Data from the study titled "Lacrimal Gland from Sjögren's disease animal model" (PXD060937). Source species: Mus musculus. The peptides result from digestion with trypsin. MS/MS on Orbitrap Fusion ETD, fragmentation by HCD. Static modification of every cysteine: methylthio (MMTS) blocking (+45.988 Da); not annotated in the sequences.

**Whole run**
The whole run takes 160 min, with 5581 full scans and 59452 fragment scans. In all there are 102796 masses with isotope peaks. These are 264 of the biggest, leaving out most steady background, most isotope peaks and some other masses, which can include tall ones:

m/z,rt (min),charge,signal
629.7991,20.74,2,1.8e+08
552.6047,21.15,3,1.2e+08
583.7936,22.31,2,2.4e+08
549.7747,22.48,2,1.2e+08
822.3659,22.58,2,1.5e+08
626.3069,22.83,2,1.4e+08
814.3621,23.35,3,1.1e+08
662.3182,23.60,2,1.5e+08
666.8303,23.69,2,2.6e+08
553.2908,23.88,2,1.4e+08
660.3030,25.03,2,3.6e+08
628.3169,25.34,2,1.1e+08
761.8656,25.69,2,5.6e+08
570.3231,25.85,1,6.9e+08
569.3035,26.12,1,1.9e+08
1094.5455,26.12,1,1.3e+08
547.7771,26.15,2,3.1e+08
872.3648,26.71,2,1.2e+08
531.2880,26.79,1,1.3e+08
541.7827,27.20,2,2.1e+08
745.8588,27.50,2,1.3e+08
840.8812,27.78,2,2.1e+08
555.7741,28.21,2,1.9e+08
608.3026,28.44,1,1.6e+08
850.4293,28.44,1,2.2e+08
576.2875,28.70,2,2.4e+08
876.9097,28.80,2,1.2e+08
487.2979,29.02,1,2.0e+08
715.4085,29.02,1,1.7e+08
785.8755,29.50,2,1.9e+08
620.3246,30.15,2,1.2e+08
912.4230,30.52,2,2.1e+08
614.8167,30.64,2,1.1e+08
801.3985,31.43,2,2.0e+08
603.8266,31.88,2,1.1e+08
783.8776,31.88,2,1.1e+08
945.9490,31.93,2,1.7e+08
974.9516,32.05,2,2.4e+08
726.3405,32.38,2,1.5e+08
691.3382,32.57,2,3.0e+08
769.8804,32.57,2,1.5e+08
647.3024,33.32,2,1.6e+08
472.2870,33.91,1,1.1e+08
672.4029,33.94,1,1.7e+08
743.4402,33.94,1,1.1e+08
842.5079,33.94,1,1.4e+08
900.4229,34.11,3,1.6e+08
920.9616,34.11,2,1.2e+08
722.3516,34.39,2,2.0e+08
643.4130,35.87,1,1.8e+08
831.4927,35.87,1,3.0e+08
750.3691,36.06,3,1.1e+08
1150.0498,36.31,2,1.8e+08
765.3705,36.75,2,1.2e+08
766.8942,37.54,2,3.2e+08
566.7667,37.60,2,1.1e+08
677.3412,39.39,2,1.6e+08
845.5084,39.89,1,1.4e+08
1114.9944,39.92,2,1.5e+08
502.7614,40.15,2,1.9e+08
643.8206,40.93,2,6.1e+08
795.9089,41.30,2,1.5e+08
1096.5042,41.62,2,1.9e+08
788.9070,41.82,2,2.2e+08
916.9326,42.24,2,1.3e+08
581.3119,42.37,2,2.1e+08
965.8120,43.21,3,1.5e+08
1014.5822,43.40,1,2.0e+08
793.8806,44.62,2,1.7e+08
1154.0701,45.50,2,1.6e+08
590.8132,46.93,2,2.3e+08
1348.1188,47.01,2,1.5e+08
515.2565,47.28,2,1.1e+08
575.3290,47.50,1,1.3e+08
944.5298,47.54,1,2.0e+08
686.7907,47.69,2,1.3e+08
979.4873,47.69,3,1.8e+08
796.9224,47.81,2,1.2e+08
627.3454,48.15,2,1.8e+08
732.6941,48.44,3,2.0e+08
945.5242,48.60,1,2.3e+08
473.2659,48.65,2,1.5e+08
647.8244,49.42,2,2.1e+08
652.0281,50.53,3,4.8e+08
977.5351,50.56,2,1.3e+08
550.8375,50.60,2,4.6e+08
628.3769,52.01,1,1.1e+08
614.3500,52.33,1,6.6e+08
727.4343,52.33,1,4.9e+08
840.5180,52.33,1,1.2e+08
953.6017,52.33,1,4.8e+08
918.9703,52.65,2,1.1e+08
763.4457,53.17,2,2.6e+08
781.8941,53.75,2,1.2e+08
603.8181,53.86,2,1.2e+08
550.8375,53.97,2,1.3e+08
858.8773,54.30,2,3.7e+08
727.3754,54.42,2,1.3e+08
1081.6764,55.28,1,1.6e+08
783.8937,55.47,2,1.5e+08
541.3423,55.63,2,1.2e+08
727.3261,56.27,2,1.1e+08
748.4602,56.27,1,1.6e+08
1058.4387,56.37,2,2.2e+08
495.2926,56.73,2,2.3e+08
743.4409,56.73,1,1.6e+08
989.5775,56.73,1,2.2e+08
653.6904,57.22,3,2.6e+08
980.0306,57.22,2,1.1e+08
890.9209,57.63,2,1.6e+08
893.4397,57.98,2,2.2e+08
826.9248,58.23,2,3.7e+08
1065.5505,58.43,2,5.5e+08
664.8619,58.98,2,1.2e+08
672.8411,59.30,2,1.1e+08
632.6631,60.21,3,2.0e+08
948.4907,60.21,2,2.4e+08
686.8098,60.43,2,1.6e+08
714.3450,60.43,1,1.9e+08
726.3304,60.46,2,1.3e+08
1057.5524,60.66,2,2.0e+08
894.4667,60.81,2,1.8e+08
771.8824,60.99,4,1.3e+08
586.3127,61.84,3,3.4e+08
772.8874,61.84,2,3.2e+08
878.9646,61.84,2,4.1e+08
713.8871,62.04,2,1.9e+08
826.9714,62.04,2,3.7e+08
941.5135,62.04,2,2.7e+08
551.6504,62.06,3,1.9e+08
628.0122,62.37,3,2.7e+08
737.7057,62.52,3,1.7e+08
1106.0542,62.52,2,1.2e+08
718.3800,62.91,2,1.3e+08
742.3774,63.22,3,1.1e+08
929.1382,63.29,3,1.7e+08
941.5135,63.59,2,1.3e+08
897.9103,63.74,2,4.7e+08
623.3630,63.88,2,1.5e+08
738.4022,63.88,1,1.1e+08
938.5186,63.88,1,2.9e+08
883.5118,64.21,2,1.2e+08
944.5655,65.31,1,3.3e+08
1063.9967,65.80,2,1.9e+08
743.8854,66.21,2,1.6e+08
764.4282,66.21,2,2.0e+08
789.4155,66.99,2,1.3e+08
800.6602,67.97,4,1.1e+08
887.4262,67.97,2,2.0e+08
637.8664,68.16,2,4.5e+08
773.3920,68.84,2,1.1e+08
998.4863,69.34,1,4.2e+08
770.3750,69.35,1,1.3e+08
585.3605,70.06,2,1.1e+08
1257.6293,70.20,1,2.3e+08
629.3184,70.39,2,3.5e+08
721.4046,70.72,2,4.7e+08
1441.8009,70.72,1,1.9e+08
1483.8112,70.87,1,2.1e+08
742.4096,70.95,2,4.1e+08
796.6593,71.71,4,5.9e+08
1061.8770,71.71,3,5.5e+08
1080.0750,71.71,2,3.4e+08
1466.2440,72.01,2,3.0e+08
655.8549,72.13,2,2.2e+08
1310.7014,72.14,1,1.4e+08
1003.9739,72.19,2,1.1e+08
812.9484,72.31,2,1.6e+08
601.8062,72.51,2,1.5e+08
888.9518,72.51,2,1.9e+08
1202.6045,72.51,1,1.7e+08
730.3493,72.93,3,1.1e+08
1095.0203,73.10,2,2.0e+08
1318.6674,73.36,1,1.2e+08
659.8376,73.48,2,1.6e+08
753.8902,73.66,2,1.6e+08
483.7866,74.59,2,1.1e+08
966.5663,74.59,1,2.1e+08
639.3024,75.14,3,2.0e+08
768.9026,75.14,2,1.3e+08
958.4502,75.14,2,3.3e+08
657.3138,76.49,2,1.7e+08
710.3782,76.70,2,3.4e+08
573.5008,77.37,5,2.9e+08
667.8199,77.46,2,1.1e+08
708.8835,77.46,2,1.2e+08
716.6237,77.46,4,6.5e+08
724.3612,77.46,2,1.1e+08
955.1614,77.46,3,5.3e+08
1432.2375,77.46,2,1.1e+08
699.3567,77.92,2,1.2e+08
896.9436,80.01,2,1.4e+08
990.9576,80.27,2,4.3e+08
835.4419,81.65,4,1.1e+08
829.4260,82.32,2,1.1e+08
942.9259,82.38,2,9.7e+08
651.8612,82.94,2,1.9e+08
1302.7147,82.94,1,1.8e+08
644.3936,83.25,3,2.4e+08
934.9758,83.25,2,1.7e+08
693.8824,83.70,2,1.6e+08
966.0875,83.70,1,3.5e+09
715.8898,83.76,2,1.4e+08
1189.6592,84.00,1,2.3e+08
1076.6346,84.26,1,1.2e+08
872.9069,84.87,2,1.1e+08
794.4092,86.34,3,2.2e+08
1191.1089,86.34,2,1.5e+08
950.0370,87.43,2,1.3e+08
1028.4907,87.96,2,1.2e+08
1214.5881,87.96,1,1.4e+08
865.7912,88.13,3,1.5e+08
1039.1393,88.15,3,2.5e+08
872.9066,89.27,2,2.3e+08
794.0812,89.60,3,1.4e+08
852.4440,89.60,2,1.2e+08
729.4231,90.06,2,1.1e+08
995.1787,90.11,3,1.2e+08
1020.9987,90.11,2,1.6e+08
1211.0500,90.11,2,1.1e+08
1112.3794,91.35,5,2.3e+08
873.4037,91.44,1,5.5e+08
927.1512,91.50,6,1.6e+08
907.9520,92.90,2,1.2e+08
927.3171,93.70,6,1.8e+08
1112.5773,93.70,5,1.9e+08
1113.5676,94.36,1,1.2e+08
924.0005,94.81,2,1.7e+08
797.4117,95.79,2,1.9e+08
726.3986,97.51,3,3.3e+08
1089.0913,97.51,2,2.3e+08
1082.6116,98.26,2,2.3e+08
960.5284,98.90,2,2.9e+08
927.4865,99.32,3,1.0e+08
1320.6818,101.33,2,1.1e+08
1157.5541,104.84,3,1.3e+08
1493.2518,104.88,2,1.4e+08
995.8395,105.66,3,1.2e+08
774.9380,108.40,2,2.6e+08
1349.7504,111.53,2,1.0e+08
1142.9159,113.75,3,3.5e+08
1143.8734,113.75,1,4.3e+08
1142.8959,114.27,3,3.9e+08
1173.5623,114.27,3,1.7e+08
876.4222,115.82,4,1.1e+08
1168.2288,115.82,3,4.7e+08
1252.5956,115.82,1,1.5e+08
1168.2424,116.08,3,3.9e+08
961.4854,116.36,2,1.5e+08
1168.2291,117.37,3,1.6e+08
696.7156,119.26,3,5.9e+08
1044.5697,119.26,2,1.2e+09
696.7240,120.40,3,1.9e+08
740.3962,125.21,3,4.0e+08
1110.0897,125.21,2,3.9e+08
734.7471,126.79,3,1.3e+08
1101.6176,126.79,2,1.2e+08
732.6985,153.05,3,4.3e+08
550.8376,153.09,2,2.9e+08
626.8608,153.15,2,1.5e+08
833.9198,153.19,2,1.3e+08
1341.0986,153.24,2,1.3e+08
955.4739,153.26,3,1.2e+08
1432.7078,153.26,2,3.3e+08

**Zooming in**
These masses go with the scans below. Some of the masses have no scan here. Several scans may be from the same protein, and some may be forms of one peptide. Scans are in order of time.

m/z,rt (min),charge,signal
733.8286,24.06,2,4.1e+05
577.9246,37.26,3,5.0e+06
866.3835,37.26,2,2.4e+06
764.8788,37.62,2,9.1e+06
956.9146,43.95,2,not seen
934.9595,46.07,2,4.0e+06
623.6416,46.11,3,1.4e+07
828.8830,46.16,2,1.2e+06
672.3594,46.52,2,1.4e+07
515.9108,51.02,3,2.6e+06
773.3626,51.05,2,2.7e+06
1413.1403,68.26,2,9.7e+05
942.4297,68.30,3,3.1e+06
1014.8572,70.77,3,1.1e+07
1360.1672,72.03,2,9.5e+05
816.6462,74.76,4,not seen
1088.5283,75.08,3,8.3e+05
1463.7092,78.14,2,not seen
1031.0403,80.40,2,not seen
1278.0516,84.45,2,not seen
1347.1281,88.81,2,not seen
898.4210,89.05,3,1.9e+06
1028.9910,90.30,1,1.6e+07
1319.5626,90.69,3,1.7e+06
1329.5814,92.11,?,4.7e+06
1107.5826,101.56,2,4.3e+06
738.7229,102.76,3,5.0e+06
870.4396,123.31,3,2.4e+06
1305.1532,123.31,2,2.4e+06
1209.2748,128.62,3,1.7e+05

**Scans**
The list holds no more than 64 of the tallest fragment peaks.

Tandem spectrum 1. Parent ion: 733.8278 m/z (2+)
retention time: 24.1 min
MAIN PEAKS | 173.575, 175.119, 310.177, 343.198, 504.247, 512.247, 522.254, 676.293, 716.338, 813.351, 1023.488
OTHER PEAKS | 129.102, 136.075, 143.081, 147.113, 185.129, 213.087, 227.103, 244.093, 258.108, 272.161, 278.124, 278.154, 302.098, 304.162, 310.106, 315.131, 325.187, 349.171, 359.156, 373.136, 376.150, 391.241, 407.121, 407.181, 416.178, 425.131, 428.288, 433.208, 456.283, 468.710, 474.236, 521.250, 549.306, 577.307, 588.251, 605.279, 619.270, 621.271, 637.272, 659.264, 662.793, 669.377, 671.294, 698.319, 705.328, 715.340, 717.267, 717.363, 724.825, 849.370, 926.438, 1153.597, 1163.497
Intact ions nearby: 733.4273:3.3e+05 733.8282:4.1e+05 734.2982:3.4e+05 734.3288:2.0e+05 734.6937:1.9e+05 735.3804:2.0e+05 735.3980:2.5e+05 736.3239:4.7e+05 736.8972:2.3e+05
Likeliest peptide: AADGEPLHNEEER
Match confidence: firm
Lower-ranked matches: none in contention
Peaks accounted for: b(2) (143.081); y(1) (175.119); int. EP (227.103); int. NE (244.093); b(3) (258.108); int. DGE (302.098); y(2) (304.162); b(4) (315.131); int. NEE (373.136); y(6)(2+) (407.181); y(3)-17 (416.178); y(3) (433.208); y(8)(2+) (512.247); y(10)(2+) (605.279); y(5)-17 (659.264); y(11)(2+) (662.793); y(5) (676.293); y(12)(2+) (698.319); precursor-18(2+) (724.825); y(6) (813.351); y(7) (926.438); y(8) (1023.488); b(11) (1163.497)

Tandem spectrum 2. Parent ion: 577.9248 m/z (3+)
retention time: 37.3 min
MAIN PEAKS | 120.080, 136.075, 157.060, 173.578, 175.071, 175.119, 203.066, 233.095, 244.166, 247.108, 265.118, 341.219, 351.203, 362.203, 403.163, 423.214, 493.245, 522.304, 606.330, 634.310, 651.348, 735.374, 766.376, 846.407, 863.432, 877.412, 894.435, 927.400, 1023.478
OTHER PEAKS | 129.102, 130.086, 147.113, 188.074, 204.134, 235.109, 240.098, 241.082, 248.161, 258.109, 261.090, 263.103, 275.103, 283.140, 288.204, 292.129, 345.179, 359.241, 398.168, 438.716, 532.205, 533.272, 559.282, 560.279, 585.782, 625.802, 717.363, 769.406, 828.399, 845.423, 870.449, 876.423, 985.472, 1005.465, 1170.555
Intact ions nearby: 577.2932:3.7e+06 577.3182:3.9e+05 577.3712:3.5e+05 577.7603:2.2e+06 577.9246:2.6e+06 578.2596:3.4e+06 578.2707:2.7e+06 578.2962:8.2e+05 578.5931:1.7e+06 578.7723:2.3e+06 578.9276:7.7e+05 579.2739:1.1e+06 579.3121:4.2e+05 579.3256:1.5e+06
Likeliest peptide: SDFDPGQDTYQHPPK
Match confidence: firm
Lower-ranked matches: none in contention
Peaks accounted for: immonium F (120.080); y(1)-18 (129.102); y(1)-17 (130.086); immonium Y (136.075); y(1) (147.113); a(2) (175.071); b(2) (203.066); y(2) (244.166); int. PGQ (283.140); y(3) (341.219); int. DPGQ (398.168); y(8)(2+) (493.245); y(10)(2+) (585.782); y(5) (606.330); y(11)-17(2+) (625.802); y(11)(2+) (634.310); y(6) (769.406); y(7) (870.449); y(8) (985.472); y(10) (1170.555)

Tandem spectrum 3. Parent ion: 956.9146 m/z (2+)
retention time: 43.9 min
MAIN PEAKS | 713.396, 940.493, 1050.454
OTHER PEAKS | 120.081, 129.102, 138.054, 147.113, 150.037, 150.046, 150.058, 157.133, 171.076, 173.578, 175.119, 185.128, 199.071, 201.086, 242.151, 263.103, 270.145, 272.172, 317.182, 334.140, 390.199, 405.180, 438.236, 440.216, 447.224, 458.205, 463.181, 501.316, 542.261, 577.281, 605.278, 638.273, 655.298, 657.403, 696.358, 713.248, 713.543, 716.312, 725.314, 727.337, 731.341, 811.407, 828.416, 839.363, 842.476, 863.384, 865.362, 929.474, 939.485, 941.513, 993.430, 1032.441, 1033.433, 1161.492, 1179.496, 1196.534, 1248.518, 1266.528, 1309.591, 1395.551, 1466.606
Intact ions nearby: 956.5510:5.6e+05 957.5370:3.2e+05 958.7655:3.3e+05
Likeliest peptide: IAFDAESEPNNSSGSMEK
Match confidence: firm
Lower-ranked matches: none in contention
Peaks accounted for: immonium F (120.081); y(1)-18 (129.102); y(1) (147.113); a(2) (157.133); b(2) (185.128); int. AFD (334.140); int. AFDA (405.180); b(4) (447.224); int. FDAE (463.181); y(7) (725.314); y(8) (839.363); b(8) (863.384); y(10)-18 (1032.441); y(10)-17 (1033.433); y(10) (1050.454); y(11)-18 (1161.492); y(11) (1179.496); y(12)-18 (1248.518); y(12) (1266.528); y(14) (1466.606)

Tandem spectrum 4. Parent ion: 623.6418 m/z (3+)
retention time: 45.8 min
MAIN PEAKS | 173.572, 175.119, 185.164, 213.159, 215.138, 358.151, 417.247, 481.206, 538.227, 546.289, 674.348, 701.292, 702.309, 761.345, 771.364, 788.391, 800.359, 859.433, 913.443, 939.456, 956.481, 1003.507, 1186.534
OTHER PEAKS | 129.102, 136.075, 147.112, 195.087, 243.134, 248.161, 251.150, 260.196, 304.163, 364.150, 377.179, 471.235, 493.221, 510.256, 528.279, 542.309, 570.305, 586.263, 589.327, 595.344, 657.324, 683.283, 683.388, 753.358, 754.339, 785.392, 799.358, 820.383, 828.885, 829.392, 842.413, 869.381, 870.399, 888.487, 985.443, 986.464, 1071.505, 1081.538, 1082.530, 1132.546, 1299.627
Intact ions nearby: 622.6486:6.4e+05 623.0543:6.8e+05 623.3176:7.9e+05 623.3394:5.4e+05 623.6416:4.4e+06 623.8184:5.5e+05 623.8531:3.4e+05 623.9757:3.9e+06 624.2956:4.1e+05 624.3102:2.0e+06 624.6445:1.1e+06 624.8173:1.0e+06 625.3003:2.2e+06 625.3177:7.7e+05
Likeliest peptide: IVYGHLDDPANQEIER
Match confidence: firm
Lower-ranked matches: none in contention
Peaks accounted for: immonium Y (136.075); y(1) (175.119); a(2) (185.164); int. GH (195.087); b(2) (213.159); int. EI-28 (215.138); int. EI (243.134); int. HL (251.150); y(2) (304.163); int. YGH (358.151); y(3) (417.247); int. YGHL (471.235); int. HLDD (481.206); y(4)-18 (528.279); a(5) (542.309); y(4) (546.289); b(5) (570.305); y(5)-17 (657.324); y(5) (674.348); b(6) (683.388); y(6)-17 (771.364); y(6) (788.391); y(14)(2+) (828.885); y(14)(2+) isotope (829.392); y(7) (859.433); b(8) (913.443); y(8)-17 (939.456); y(8) (956.481); y(9) (1071.505); b(10) (1081.538); y(10) (1186.534); y(11) (1299.627)

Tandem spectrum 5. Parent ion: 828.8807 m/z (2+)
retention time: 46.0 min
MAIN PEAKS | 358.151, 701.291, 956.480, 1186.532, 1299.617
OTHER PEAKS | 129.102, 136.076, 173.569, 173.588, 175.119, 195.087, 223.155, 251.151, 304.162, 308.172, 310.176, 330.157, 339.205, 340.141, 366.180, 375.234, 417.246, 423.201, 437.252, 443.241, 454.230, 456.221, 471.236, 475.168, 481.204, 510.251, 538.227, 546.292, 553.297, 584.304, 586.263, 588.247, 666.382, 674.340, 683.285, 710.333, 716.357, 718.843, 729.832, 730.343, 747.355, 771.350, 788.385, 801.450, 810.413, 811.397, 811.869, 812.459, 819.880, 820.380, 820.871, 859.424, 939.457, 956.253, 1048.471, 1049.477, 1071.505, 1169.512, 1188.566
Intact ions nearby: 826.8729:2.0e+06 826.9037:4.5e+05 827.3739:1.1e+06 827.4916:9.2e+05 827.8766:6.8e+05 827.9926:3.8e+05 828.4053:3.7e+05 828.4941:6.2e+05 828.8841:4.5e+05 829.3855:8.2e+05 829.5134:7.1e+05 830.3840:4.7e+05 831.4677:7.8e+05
Against scan 4, this peptide measures about 212.16 Da lighter. The peaks in common include scan 4's y(4), y(5), y(6), y(7), y(8), y(9), y(10) and y(11). Shifted by that mass: that scan's b(5) to 358.151 (b(3) here), b(6) to 471.236 (b(4) here), b(8) to 701.291 (b(6) here).
Likeliest peptide: YGHLDDPANQEIER
Match confidence: firm
Lower-ranked matches: none in contention
Peaks accounted for: immonium Y (136.076); y(1) (175.119); int. GH (195.087); int. HL-28 (223.155); int. HL (251.151); y(2) (304.162); int. GHL (308.172); a(3) (330.157); b(3)-18 (340.141); b(3) (358.151); int. HLD (366.180); y(3) (417.246); int. GHLD (423.201); a(4) (443.241); b(4) (471.236); int. HLDD (481.204); y(4) (546.292); b(5) (586.263); y(5) (674.340); b(6)-18 (683.285); b(6) (701.291); y(12)-17(2+) (710.333); y(12)(2+) (718.843); y(13)(2+) (747.355); y(6) (788.385); precursor-18(2+) (819.880); precursor-17(2+) (820.380); y(7) (859.424); y(8)-17 (939.457); y(8) (956.480); y(9) (1071.505); y(10)-17 (1169.512); y(10) (1186.532); y(11) (1299.617)

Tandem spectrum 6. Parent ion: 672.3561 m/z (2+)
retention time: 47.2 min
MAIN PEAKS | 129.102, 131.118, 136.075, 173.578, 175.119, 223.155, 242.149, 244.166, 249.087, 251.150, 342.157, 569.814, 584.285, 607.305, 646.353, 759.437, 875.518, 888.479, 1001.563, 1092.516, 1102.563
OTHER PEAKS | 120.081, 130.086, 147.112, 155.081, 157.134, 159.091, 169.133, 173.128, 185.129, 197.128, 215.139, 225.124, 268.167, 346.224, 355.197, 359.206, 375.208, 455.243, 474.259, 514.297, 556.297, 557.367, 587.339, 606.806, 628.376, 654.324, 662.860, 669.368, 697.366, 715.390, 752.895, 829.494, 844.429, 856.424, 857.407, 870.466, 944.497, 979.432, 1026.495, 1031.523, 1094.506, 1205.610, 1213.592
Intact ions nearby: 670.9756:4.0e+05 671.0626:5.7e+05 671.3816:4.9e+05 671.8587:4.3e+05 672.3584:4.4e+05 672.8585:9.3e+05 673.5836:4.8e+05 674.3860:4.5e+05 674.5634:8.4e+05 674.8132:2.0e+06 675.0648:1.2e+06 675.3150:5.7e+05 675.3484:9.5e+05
Likeliest peptide: LQASDELLTEPK
Match confidence: firm
Lower-ranked matches: none in contention
Peaks accounted for: y(1)-18 (129.102); y(1)-17 (130.086); y(1) (147.112); b(2)-17 (225.124); b(2) (242.149); y(2) (244.166); y(3)-18 (355.197); y(4) (474.259); y(5) (587.339); y(11)-18(2+) (606.806); y(11)-17(2+) (607.305); b(8) (870.466); y(8) (944.497); y(9) (1031.523); y(10) (1102.563); y(11)-17 (1213.592)
Looks chimeric with: FGHLEIPSTVSR, charge 2, m/z 671.86; its peaks: y(1) (175.119); b(3) (342.157); b(4) (455.243); b(5) (584.285); y(6) (646.353); b(6) (697.366); y(7) (759.437); y(8) (888.479); y(9) (1001.563)

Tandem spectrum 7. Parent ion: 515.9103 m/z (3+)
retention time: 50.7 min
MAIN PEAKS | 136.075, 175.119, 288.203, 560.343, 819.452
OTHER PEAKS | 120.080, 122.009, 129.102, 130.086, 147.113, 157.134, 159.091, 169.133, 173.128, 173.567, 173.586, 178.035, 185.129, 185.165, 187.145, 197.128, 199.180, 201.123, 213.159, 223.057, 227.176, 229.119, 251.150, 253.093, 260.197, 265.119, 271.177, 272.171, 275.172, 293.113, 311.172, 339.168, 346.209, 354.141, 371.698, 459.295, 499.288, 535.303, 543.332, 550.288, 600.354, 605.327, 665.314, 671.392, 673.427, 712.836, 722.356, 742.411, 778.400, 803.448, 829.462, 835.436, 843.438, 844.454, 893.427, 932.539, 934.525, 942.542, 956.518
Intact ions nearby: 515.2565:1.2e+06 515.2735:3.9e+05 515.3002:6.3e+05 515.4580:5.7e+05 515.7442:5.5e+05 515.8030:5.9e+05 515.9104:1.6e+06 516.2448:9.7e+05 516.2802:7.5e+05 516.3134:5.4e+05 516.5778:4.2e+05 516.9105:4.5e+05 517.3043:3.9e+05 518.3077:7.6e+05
Likeliest peptide: CTTDHISAAGPWLK
Match confidence: firm
Lower-ranked matches: none in contention
Peaks accounted for: a(1) (122.009); y(1)-18 (129.102); y(1)-17 (130.086); y(1) (147.113); immonium W (159.091); a(2) (223.057); y(2) (260.197); y(4)(2+) (272.171); y(4) (543.332); y(5) (600.354); y(6) (671.392); y(7) (742.411); y(8) (829.462); y(9) (942.542)

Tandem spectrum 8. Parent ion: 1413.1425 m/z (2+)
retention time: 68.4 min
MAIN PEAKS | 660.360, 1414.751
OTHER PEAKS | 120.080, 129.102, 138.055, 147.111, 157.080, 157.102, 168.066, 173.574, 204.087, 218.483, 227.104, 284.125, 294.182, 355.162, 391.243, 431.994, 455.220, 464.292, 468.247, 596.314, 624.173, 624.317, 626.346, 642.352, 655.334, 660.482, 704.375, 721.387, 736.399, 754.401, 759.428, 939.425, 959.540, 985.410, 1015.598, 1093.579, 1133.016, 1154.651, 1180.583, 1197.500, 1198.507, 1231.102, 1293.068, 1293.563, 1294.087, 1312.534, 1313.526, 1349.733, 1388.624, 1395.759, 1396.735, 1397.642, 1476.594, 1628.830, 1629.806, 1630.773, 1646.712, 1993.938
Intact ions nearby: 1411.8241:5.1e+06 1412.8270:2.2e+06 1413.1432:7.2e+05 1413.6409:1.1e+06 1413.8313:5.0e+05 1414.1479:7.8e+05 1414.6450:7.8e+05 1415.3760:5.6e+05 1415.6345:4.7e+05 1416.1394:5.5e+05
Likeliest peptide: IKPEGAIQNNDGLYDPDCDEQGLFK
Match confidence: good
Lower-ranked matches: none in contention
Peaks accounted for: immonium F (120.080); y(1)-18 (129.102); y(1) (147.111); y(2) (294.182); y(4) (464.292); y(6) (721.387); y(8) (985.410); b(11) (1180.583); y(10) (1197.500); y(10) isotope (1198.507); y(11) (1312.534)

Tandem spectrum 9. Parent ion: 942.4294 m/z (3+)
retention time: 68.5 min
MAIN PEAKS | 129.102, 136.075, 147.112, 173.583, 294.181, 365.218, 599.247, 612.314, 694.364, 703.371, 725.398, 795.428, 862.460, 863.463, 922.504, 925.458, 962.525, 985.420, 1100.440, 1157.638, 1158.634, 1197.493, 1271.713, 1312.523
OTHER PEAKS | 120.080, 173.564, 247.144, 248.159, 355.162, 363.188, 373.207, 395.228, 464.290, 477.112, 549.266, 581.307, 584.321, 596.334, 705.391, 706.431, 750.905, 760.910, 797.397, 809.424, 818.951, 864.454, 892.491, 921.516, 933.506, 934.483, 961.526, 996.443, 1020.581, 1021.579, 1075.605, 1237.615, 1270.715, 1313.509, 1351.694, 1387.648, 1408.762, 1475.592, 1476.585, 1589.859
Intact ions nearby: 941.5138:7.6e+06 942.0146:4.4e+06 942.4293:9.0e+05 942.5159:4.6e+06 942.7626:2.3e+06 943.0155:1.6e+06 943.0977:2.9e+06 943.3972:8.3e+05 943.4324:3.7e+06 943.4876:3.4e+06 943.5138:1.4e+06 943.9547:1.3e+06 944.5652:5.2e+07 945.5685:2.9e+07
Same neutral mass as scan 8, in a different charge state and at about the same time. Recurring here: scan 8's y(1), y(2), y(4), y(8), y(10) and y(11).
Likeliest peptide: IKPEGAIQNNDGLYDPDCDEQGLFK
Match confidence: good
Lower-ranked matches: none in contention
Peaks accounted for: immonium F (120.080); y(1)-18 (129.102); immonium Y (136.075); y(1) (147.112); y(2) (294.181); int. PEGA (355.162); y(4) (464.290); int. DPDC (477.112); b(6) (596.334); y(10)(2+) (599.247); y(6)-18 (703.371); b(9)-18 (933.506); b(9)-17 (934.483); y(8) (985.420); y(9) (1100.440); y(10) (1197.493); b(12) (1237.615); y(11) (1312.523); y(12) (1475.592); y(12) isotope (1476.585)

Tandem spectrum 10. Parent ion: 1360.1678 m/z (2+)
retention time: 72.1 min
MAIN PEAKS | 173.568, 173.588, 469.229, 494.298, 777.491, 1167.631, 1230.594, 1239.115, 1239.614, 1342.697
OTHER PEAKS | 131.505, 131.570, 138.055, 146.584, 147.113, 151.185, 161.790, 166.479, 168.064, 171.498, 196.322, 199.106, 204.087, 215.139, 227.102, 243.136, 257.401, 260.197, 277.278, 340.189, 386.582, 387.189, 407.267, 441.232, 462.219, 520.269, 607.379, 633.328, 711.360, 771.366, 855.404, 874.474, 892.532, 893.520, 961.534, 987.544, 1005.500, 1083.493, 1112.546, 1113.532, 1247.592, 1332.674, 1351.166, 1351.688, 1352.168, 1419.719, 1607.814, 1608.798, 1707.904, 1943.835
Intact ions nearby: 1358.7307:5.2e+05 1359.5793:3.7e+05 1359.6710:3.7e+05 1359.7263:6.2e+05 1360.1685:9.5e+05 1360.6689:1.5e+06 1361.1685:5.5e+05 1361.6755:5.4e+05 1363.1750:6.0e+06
Likeliest peptide: IEPELEGSSAVTSHDSSTN[Deamidated]GLISFIK
Match confidence: firm
Lower-ranked matches: none in contention
Peaks accounted for: y(1) (147.113); a(2) (215.139); b(2) (243.136); y(2) (260.197); b(3) (340.189); int. LEGS (387.189); y(3) (407.267); b(4) (469.229); y(4) (494.298); y(5) (607.379); b(6) (711.360); y(7) (777.491); b(8) (855.404); b(11) (1112.546); b(22)(2+) (1113.532); y(11) (1167.631); b(24)(2+) (1230.594); y(24)(2+) (1239.115); y(24)(2+) isotope (1239.614); precursor-18(2+) (1351.166); y(13) (1419.719); y(15) (1607.814)

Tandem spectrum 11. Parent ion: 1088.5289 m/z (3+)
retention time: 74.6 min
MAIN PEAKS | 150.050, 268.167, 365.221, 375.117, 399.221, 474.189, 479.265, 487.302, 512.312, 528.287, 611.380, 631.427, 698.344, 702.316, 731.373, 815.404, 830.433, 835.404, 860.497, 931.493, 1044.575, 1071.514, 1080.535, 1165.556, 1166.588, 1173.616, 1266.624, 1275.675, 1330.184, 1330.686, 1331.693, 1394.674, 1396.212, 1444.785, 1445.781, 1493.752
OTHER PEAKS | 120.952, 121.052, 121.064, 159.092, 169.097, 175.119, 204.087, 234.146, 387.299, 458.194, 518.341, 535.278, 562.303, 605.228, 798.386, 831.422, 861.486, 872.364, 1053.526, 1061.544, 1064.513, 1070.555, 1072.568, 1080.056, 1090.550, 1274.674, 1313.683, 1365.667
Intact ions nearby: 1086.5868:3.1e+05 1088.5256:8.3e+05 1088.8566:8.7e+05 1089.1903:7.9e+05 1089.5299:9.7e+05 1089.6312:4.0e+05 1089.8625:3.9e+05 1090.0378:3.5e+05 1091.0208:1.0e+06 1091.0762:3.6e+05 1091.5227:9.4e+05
Likeliest peptide: GCPAVMPIDHVYGTLGIVGATTTQHYSDVSK
Match confidence: good
Lower-ranked matches: none in contention
Peaks accounted for: y(2) (234.146); int. PAV (268.167); b(4) (375.117); b(5) (474.189); y(5) (535.278); int. PIDHV (562.303); b(6) (605.228); y(6) (698.344); y(7) (835.404); y(9) (1064.513); y(21)-17(2+) (1090.550); y(10) (1165.556); y(11) (1266.624); y(25)(2+) (1330.184); y(25)(2+) isotope (1330.686); y(13) (1394.674); y(14) (1493.752)

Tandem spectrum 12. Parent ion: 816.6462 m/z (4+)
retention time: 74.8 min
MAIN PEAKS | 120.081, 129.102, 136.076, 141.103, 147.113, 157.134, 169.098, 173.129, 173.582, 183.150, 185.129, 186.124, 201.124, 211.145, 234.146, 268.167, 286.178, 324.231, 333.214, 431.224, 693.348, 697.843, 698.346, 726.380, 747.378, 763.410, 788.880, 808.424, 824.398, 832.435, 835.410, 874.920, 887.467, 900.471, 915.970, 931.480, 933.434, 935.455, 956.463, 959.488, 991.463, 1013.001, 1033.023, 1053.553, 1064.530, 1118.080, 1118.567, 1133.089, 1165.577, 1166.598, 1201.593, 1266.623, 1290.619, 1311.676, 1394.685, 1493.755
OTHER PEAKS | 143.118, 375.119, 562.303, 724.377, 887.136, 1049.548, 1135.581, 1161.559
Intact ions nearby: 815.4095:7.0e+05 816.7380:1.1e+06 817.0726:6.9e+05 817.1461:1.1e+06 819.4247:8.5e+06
Same neutral mass as scan 11, in a different charge state and at about the same time. The peaks in common include scan 11's y(2), y(6), y(7), y(9), y(10), y(11), y(13) and y(14).
Likeliest peptide: GCPAVMPIDHVYGTLGIVGATTTQHYSDVSK
Match confidence: good
Lower-ranked matches: none in contention
Peaks accounted for: y(1)-18 (129.102); immonium Y (136.076); y(1) (147.113); y(2) (234.146); y(3) (333.214); b(4) (375.119); y(4)-17 (431.224); y(13)(2+) (697.843); y(6) (698.346); y(14)(2+) (747.378); y(16)(2+) (832.435); y(7) (835.410); y(25)(3+) (887.136); y(25)(3+) isotope (887.467); b(18)(2+) (935.455); y(19)-17(2+) (959.488); y(20)(2+) (1049.548); y(9) (1064.530); y(10) (1165.577); y(11) (1266.623); y(13) (1394.685); y(14) (1493.755)

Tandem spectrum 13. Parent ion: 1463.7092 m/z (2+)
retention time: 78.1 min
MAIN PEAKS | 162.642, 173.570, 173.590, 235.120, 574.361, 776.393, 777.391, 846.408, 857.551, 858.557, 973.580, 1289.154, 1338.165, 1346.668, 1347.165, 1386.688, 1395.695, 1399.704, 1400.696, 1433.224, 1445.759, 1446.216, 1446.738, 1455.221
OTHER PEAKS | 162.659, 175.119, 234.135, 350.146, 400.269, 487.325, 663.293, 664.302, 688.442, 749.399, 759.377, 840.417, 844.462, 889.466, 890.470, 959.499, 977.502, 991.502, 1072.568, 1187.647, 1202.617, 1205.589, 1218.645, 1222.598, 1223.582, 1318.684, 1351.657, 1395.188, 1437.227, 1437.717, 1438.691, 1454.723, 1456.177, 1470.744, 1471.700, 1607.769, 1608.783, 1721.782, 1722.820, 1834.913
Likeliest peptide: HPN[Deamidated]GTQETILLNHTFNETQIEWFR
Match confidence: tentative
Lower-ranked matches: none in contention
Peaks accounted for: y(1) (175.119); b(2) (235.120); b(3) (350.146); y(17)-18(2+) (1072.568); y(9)-17 (1205.589); y(9) (1222.598); y(21)(2+) (1289.154); y(22)-17(2+) (1338.165); y(22)(2+) (1346.668); y(22)(2+) isotope (1347.165); y(10)-18 (1351.657); y(23)-17(2+) (1386.688); y(23)(2+) (1395.188); b(13)-18 (1438.691); precursor-18(2+) (1454.723); precursor-17(2+) (1455.221); y(12) (1607.769); y(12) isotope (1608.783); y(13) (1721.782); y(14) (1834.913)

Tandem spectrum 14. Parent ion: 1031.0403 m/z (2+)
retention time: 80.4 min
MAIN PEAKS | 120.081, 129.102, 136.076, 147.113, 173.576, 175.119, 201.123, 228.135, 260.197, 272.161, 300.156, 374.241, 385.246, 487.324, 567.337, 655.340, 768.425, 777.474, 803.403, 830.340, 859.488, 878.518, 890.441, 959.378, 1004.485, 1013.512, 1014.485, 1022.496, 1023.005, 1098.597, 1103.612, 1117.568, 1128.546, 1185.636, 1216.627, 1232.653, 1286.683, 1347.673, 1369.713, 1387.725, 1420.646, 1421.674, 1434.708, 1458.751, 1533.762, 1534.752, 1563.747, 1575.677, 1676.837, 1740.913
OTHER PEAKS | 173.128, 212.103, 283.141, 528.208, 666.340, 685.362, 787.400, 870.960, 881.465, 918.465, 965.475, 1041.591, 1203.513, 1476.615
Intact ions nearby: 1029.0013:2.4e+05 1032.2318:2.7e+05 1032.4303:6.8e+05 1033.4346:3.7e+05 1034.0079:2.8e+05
Likeliest peptide: SLAILESMVLNSHDLYQK
Match confidence: firm
Lower-ranked matches: none in contention
Peaks accounted for: y(1)-18 (129.102); immonium Y (136.076); y(1) (147.113); a(2) (173.128); b(2) (201.123); b(3) (272.161); b(4) (385.246); y(5) (666.340); y(6) (803.403); y(7) (890.441); y(8) (1004.485); y(9) (1117.568); y(10) (1216.627); y(11) (1347.673); y(12) (1434.708); y(13) (1563.747); y(14) (1676.837)

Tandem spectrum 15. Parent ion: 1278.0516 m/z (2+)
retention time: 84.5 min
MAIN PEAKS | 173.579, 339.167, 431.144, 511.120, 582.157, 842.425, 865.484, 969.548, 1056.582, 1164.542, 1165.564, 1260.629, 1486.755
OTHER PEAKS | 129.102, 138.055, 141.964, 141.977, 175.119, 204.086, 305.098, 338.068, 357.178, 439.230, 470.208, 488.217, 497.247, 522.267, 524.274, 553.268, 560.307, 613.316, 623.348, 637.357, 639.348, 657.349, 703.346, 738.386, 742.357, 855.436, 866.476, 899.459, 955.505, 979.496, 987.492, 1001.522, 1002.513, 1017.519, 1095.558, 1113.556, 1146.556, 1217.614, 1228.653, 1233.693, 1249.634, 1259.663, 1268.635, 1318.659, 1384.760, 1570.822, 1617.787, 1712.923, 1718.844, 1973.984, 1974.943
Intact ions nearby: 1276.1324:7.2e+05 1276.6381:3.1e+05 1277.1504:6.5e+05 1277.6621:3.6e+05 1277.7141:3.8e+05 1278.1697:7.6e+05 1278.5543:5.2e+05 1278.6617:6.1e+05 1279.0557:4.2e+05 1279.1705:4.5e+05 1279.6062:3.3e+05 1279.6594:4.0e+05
Likeliest peptide: [Acetyl]-MMCGAPSATMPATAETQEVADQVK
Match confidence: good
Lower-ranked matches: none in contention
Peaks accounted for: y(1)-18 (129.102); b(2) (305.098); int. MCG (338.068); int. QEV-18 (339.167); int. QEV (357.178); int. PSATM (488.217); b(4) (511.120); y(5) (560.307); b(5) (582.157); y(8)-17 (899.459); y(19)(2+) (987.492); y(9) (1017.519); y(10) (1146.556); y(11) (1217.614); y(12) (1318.659); y(14) (1486.755); y(15) (1617.787); y(16) (1718.844); y(19) (1973.984)

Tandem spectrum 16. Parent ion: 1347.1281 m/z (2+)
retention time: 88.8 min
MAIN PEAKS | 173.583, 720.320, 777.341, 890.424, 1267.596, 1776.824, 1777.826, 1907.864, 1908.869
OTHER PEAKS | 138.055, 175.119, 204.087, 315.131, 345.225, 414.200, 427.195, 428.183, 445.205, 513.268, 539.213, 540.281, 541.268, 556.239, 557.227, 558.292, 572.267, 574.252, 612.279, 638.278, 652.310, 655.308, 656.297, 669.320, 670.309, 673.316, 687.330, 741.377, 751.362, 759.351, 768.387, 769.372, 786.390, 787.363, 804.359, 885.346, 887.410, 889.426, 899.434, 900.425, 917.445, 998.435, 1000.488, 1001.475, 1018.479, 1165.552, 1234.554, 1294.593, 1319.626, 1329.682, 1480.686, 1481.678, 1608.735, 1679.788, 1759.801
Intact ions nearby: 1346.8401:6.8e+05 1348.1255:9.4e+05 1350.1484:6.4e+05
Likeliest peptide: ITGTNAEVMPAQWEFQIGPCEGIR
Match confidence: firm
Lower-ranked matches: none in contention
Peaks accounted for: y(1) (175.119); int. NAE (315.131); y(3) (345.225); int. NAEV (414.200); b(6)-18 (540.281); b(6)-17 (541.268); b(6) (558.292); int. PAQWE (612.279); b(7)-18 (669.320); b(7)-17 (670.309); b(7) (687.330); y(6) (720.320); int. PAQWEF (759.351); b(8)-18 (768.387); b(8)-17 (769.372); y(7) (777.341); y(8) (890.424); b(9)-18 (899.434); b(9)-17 (900.425); b(9) (917.445); y(9) (1018.479); y(10) (1165.552); y(11) (1294.593); y(12) (1480.686); y(12) isotope (1481.678); y(13) (1608.735); y(14) (1679.788); y(15)-17 (1759.801); y(15) (1776.824); y(15) isotope (1777.826); y(16) (1907.864); y(16) isotope (1908.869)

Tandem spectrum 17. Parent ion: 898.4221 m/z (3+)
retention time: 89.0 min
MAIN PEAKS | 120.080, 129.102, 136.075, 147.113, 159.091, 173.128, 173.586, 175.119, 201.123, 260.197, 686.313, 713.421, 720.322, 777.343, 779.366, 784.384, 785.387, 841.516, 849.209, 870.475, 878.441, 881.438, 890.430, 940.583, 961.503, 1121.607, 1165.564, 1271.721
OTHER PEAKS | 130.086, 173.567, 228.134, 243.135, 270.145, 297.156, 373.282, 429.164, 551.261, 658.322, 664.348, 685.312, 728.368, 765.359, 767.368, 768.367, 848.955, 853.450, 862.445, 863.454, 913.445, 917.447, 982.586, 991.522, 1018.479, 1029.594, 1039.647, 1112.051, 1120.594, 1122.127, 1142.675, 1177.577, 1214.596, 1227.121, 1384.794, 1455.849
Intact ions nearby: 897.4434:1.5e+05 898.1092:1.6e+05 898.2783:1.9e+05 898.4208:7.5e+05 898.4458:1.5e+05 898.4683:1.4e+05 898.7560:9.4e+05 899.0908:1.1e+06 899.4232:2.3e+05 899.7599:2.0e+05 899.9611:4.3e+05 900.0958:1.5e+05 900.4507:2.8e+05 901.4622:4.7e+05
The same neutral mass as scan 16, in a different charge state and at about the same time. Shared peaks include that scan's b(9), y(1), y(6), y(7), y(8), y(9) and y(10).
Likeliest peptide: ITGTNAEVMPAQWEFQIGPCEGIR
Match confidence: good
Lower-ranked matches: none in contention
Peaks accounted for: immonium F (120.080); immonium W (159.091); y(1) (175.119); int. PAQ (297.156); y(6) (720.322); y(7) (777.343); y(8) (890.430); b(9) (917.447); y(9) (1018.479); y(10) (1165.564)

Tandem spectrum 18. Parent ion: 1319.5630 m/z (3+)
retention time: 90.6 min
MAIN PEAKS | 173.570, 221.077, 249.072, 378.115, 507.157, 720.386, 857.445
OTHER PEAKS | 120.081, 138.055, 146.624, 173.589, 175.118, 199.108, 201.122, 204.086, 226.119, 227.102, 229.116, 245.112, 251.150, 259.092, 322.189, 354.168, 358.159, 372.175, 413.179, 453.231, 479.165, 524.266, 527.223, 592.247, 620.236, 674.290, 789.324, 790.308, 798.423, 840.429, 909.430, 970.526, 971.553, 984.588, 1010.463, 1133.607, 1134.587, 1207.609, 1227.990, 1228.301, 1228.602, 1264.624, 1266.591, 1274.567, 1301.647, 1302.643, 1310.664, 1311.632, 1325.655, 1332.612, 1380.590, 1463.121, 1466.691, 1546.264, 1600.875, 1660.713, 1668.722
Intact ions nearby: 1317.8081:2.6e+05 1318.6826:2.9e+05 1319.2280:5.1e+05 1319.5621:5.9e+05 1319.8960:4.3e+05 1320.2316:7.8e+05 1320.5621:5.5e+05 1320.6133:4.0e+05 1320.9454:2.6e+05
Likeliest peptide: CVEELPEWNFDGSSTFQSEGSNSDMYLHPVAMFR as its M+1 isotope
Match confidence: good
Lower-ranked matches: none in contention
Peaks accounted for: immonium F (120.081); y(1) (175.118); int. PE-28 (199.108); int. VE-28 (201.122); a(2) (221.077); int. PE (227.102); int. VE (229.116); b(2) (249.072); int. LH (251.150); int. EE (259.092); y(2) (322.189); int. EEL-18 (354.168); int. VEE (358.159); int. EEL (372.175); b(3) (378.115); int. PEW (413.179); y(3) (453.231); a(4) (479.165); b(4) (507.157); y(4) (524.266); int. PEWN (527.223); a(5) (592.247); b(5) (620.236); int. PEWNF (674.290); y(6) (720.386); int. PEWNFD (789.324); y(7)-17 (840.429); y(7) (857.445); y(8) (970.526); y(9) (1133.607); y(10) (1264.624); y(23)(2+) (1274.567); y(12) (1466.691); y(29)(2+) (1668.722)

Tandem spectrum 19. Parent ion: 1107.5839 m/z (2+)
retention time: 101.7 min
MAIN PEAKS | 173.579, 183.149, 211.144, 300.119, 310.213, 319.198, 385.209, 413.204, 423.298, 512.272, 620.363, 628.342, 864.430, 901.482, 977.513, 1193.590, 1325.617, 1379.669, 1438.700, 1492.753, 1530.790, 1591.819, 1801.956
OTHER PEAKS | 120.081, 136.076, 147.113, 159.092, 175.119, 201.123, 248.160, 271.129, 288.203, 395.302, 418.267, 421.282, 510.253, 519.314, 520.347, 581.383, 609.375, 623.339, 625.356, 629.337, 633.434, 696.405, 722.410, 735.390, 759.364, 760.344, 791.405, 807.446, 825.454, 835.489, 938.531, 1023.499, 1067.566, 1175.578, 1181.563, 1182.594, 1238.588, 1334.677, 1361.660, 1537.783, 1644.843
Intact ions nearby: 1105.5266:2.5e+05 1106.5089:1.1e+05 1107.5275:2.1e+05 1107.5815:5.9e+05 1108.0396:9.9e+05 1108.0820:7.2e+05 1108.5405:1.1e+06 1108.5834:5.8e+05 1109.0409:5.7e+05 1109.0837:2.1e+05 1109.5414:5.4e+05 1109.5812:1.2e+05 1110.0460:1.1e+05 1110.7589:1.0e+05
Likeliest peptide: SDPIPLVIWSEIEDTTVATK
Match confidence: fair
Lower-ranked matches: none in contention
Peaks accounted for: y(1) (147.113); immonium W (159.092); int. PI-28 (183.149); int. TV (201.123); int. PI (211.144); y(2) (248.160); b(3) (300.119); int. PLV (310.213); y(3) (319.198); a(4) (385.209); b(4) (413.204); y(4) (418.267); int. PIPL (421.282); int. IPLV (423.298); b(5) (510.253); y(5) (519.314); int. PIPLV (520.347); int. PLVIW (609.375); y(6) (620.363); b(6) (623.339); int. PIPLVI (633.434); int. PLVIWS (696.405); b(7) (722.410); y(7) (735.390); b(8) (835.489); y(8) (864.430); y(16)(2+) (901.482); y(9) (977.513); y(11)-18 (1175.578); y(11) (1193.590); y(12)-18 (1361.660); y(12) (1379.669); y(13) (1492.753); y(14) (1591.819); y(16) (1801.956)

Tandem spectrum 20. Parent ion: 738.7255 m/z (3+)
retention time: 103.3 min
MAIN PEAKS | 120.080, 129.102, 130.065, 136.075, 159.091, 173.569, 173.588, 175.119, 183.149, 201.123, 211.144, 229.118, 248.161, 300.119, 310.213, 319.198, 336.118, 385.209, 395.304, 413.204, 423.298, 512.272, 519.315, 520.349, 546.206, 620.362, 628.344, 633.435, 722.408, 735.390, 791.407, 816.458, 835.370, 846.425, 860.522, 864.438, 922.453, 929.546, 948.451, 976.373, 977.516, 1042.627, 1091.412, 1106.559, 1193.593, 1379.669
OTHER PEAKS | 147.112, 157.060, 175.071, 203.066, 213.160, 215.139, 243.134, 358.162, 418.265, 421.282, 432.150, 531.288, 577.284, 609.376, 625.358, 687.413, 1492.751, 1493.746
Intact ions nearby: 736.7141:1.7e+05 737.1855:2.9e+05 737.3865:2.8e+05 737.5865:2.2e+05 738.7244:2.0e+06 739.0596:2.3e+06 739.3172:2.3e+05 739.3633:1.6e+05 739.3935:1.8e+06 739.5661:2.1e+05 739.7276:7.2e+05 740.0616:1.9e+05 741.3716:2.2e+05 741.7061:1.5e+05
Likeliest peptide: SDPIPLVIWSEIEDTTVATK
Match confidence: fair
Lower-ranked matches: none in contention
Peaks accounted for: y(1)-18 (129.102); y(1) (147.112); immonium W (159.091); a(2) (175.071); y(4)-17(2+) (201.123); b(2) (203.066); y(2) (248.161); b(3) (300.119); int. PLV (310.213); y(3) (319.198); int. IED (358.162); a(4) (385.209); b(4) (413.204); y(4) (418.265); int. PIPL (421.282); int. IPLV (423.298); y(5) (519.315); int. PIPLV (520.349); int. PLVIW (609.376); y(6) (620.362); int. PIPLVI (633.435); b(7) (722.408); y(7) (735.390); y(8)-18 (846.425); y(8) (864.438); y(9) (977.516); y(10) (1106.559); y(11) (1193.593); y(12) (1379.669); y(13) (1492.751); y(13) isotope (1493.746)

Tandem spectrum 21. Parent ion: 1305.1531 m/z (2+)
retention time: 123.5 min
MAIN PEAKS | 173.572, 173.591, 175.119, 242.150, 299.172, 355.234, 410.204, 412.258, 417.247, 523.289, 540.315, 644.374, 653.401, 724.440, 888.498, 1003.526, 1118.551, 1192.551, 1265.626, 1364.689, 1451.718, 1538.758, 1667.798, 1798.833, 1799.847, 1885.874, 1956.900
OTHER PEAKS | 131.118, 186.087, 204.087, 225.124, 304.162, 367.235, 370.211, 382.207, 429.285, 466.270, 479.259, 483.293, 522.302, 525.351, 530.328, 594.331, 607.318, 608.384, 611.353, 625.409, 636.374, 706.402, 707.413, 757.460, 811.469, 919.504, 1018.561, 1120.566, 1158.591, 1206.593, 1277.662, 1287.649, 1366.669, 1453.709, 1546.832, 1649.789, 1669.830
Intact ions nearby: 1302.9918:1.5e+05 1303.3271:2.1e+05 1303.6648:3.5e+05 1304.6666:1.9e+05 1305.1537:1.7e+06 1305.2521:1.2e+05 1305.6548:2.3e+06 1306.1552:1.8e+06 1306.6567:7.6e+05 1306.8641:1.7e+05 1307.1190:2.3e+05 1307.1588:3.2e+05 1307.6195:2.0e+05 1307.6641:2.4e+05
Likeliest peptide: LQLGQLASMESSVFDDMINLLER
Match confidence: firm
Lower-ranked matches: none in contention
Peaks accounted for: y(1) (175.119); int. GQ (186.087); b(2)-17 (225.124); b(2) (242.150); int. QLG (299.172); y(2) (304.162); b(3) (355.234); int. GQLA (370.211); b(4) (412.258); y(3) (417.247); b(5)-18 (522.302); b(5)-17 (523.289); y(4) (530.328); b(5) (540.315); a(6) (625.409); b(6)-17 (636.374); y(5) (644.374); b(6) (653.401); b(7)-17 (707.413); b(7) (724.440); y(6) (757.460); b(8) (811.469); y(7) (888.498); y(8) (1003.526); y(9) (1118.551); b(11) (1158.591); y(10) (1265.626); y(11) (1364.689); y(12) (1451.718); y(13) (1538.758); y(14)-18 (1649.789); y(14) (1667.798); y(15) (1798.833); y(15) isotope (1799.847); y(16) (1885.874); y(17) (1956.900)

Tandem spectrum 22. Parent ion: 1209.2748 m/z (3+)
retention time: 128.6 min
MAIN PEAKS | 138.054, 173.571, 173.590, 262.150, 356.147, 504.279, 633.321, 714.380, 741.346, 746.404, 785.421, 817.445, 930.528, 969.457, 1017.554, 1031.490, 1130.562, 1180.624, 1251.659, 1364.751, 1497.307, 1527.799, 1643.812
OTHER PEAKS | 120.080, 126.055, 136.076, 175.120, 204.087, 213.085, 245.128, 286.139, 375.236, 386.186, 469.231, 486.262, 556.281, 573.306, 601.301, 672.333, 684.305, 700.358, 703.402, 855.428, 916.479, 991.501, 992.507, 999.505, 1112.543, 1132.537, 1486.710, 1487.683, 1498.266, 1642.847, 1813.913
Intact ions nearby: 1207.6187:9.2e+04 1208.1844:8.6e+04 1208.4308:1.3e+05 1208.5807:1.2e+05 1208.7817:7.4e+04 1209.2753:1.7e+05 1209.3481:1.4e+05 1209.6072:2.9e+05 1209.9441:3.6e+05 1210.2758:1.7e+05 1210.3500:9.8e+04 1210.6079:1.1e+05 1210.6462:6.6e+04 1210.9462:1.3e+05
Likeliest peptide: MGELGLLAMDVPEELSGAGLDYLAYSIALEEISR
Match confidence: firm
Lower-ranked matches: none in contention
Peaks accounted for: immonium Y (136.076); y(1) (175.120); y(2)-17 (245.128); y(2) (262.150); int. GLD (286.139); int. PEE (356.147); y(3) (375.236); int. PEEL (469.231); y(4)-18 (486.262); y(4) (504.279); a(6) (573.306); b(6) (601.301); y(5) (633.321); b(7) (714.380); y(6) (746.404); b(8) (785.421); y(7) (817.445); b(9) (916.479); y(8) (930.528); y(9) (1017.554); b(10) (1031.490); b(11)-18 (1112.543); b(11) (1130.562); y(10) (1180.624); y(11) (1251.659); y(12) (1364.751); y(13) (1527.799); y(14) (1642.847)

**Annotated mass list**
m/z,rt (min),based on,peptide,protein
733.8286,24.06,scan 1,AADGEPLHNEEER,Ddrgk1
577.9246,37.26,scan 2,SDFDPGQDTYQHPPK,Aco2
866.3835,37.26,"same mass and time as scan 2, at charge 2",SDFDPGQDTYQHPPK,Aco2
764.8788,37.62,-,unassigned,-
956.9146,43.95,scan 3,IAFDAESEPNNSSGSMEK,Elmo1
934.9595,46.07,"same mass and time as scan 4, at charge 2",IVYGHLDDPANQEIER,Aco2
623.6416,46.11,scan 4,IVYGHLDDPANQEIER,Aco2
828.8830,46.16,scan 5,YGHLDDPANQEIER,Aco2
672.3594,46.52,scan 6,LQASDELLTEPK,Rint1
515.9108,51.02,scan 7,CTTDHISAAGPWLK,Aco2
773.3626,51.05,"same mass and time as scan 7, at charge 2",CTTDHISAAGPWLK,Aco2
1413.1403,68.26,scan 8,IKPEGAIQNNDGLYDPDCDEQGLFK,Epcam
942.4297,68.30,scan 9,IKPEGAIQNNDGLYDPDCDEQGLFK,Epcam
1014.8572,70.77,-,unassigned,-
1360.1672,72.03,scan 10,IEPELEGSSAVTSHDSSTN[Deamidated]GLISFIK,Gpi
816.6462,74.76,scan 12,GCPAVMPIDHVYGTLGIVGATTTQHYSDVSK,Postn
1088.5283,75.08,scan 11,GCPAVMPIDHVYGTLGIVGATTTQHYSDVSK,Postn
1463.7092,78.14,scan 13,HPN[Deamidated]GTQETILLNHTFNETQIEWFR (uncertain),"Aco2, if the peptide is right"
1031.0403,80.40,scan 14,SLAILESMVLNSHDLYQK,Elmo1
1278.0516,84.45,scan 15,[Acetyl]-MMCGAPSATMPATAETQEVADQVK,Cstb
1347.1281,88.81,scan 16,ITGTNAEVMPAQWEFQIGPCEGIR,Glul
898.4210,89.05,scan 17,ITGTNAEVMPAQWEFQIGPCEGIR,Glul
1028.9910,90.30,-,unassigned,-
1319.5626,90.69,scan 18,CVEELPEWNFDGSSTFQSEGSNSDMYLHPVAMFR as its M+1 isotope,Glul
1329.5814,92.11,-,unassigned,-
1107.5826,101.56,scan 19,SDPIPLVIWSEIEDTTVATK (uncertain),-
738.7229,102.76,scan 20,SDPIPLVIWSEIEDTTVATK (uncertain),-
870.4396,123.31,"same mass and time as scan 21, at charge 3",LQLGQLASMESSVFDDMINLLER,Rint1
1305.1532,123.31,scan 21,LQLGQLASMESSVFDDMINLLER,Rint1
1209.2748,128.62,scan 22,MGELGLLAMDVPEELSGAGLDYLAYSIALEEISR,Acads

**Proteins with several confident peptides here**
- Scans 2, 4, 5 and 7: 4 peptides of Aconitate hydratase, mitochondrial (Aco2, Q99KI0). These scans cover residues 69-84, 535-549 and 592-605 of its 780 residues. Scan 13 may belong here too.
- Scans 3 and 14: 2 peptides of Engulfment and cell motility protein 1 (Elmo1, Q8BPU7). These scans cover residues 201-218 and 330-347 of its 727 residues.
- Scans 6 and 21: 2 peptides of RAD50-interacting protein 1 (Rint1, Q8BZ36). These scans cover residues 277-288 and 579-601 of its 792 residues.
- Scans 16, 17 and 18: 2 peptides of Glutamine synthetase (Glul, P15105). These scans cover residues 53-86 and 190-213 of its 373 residues.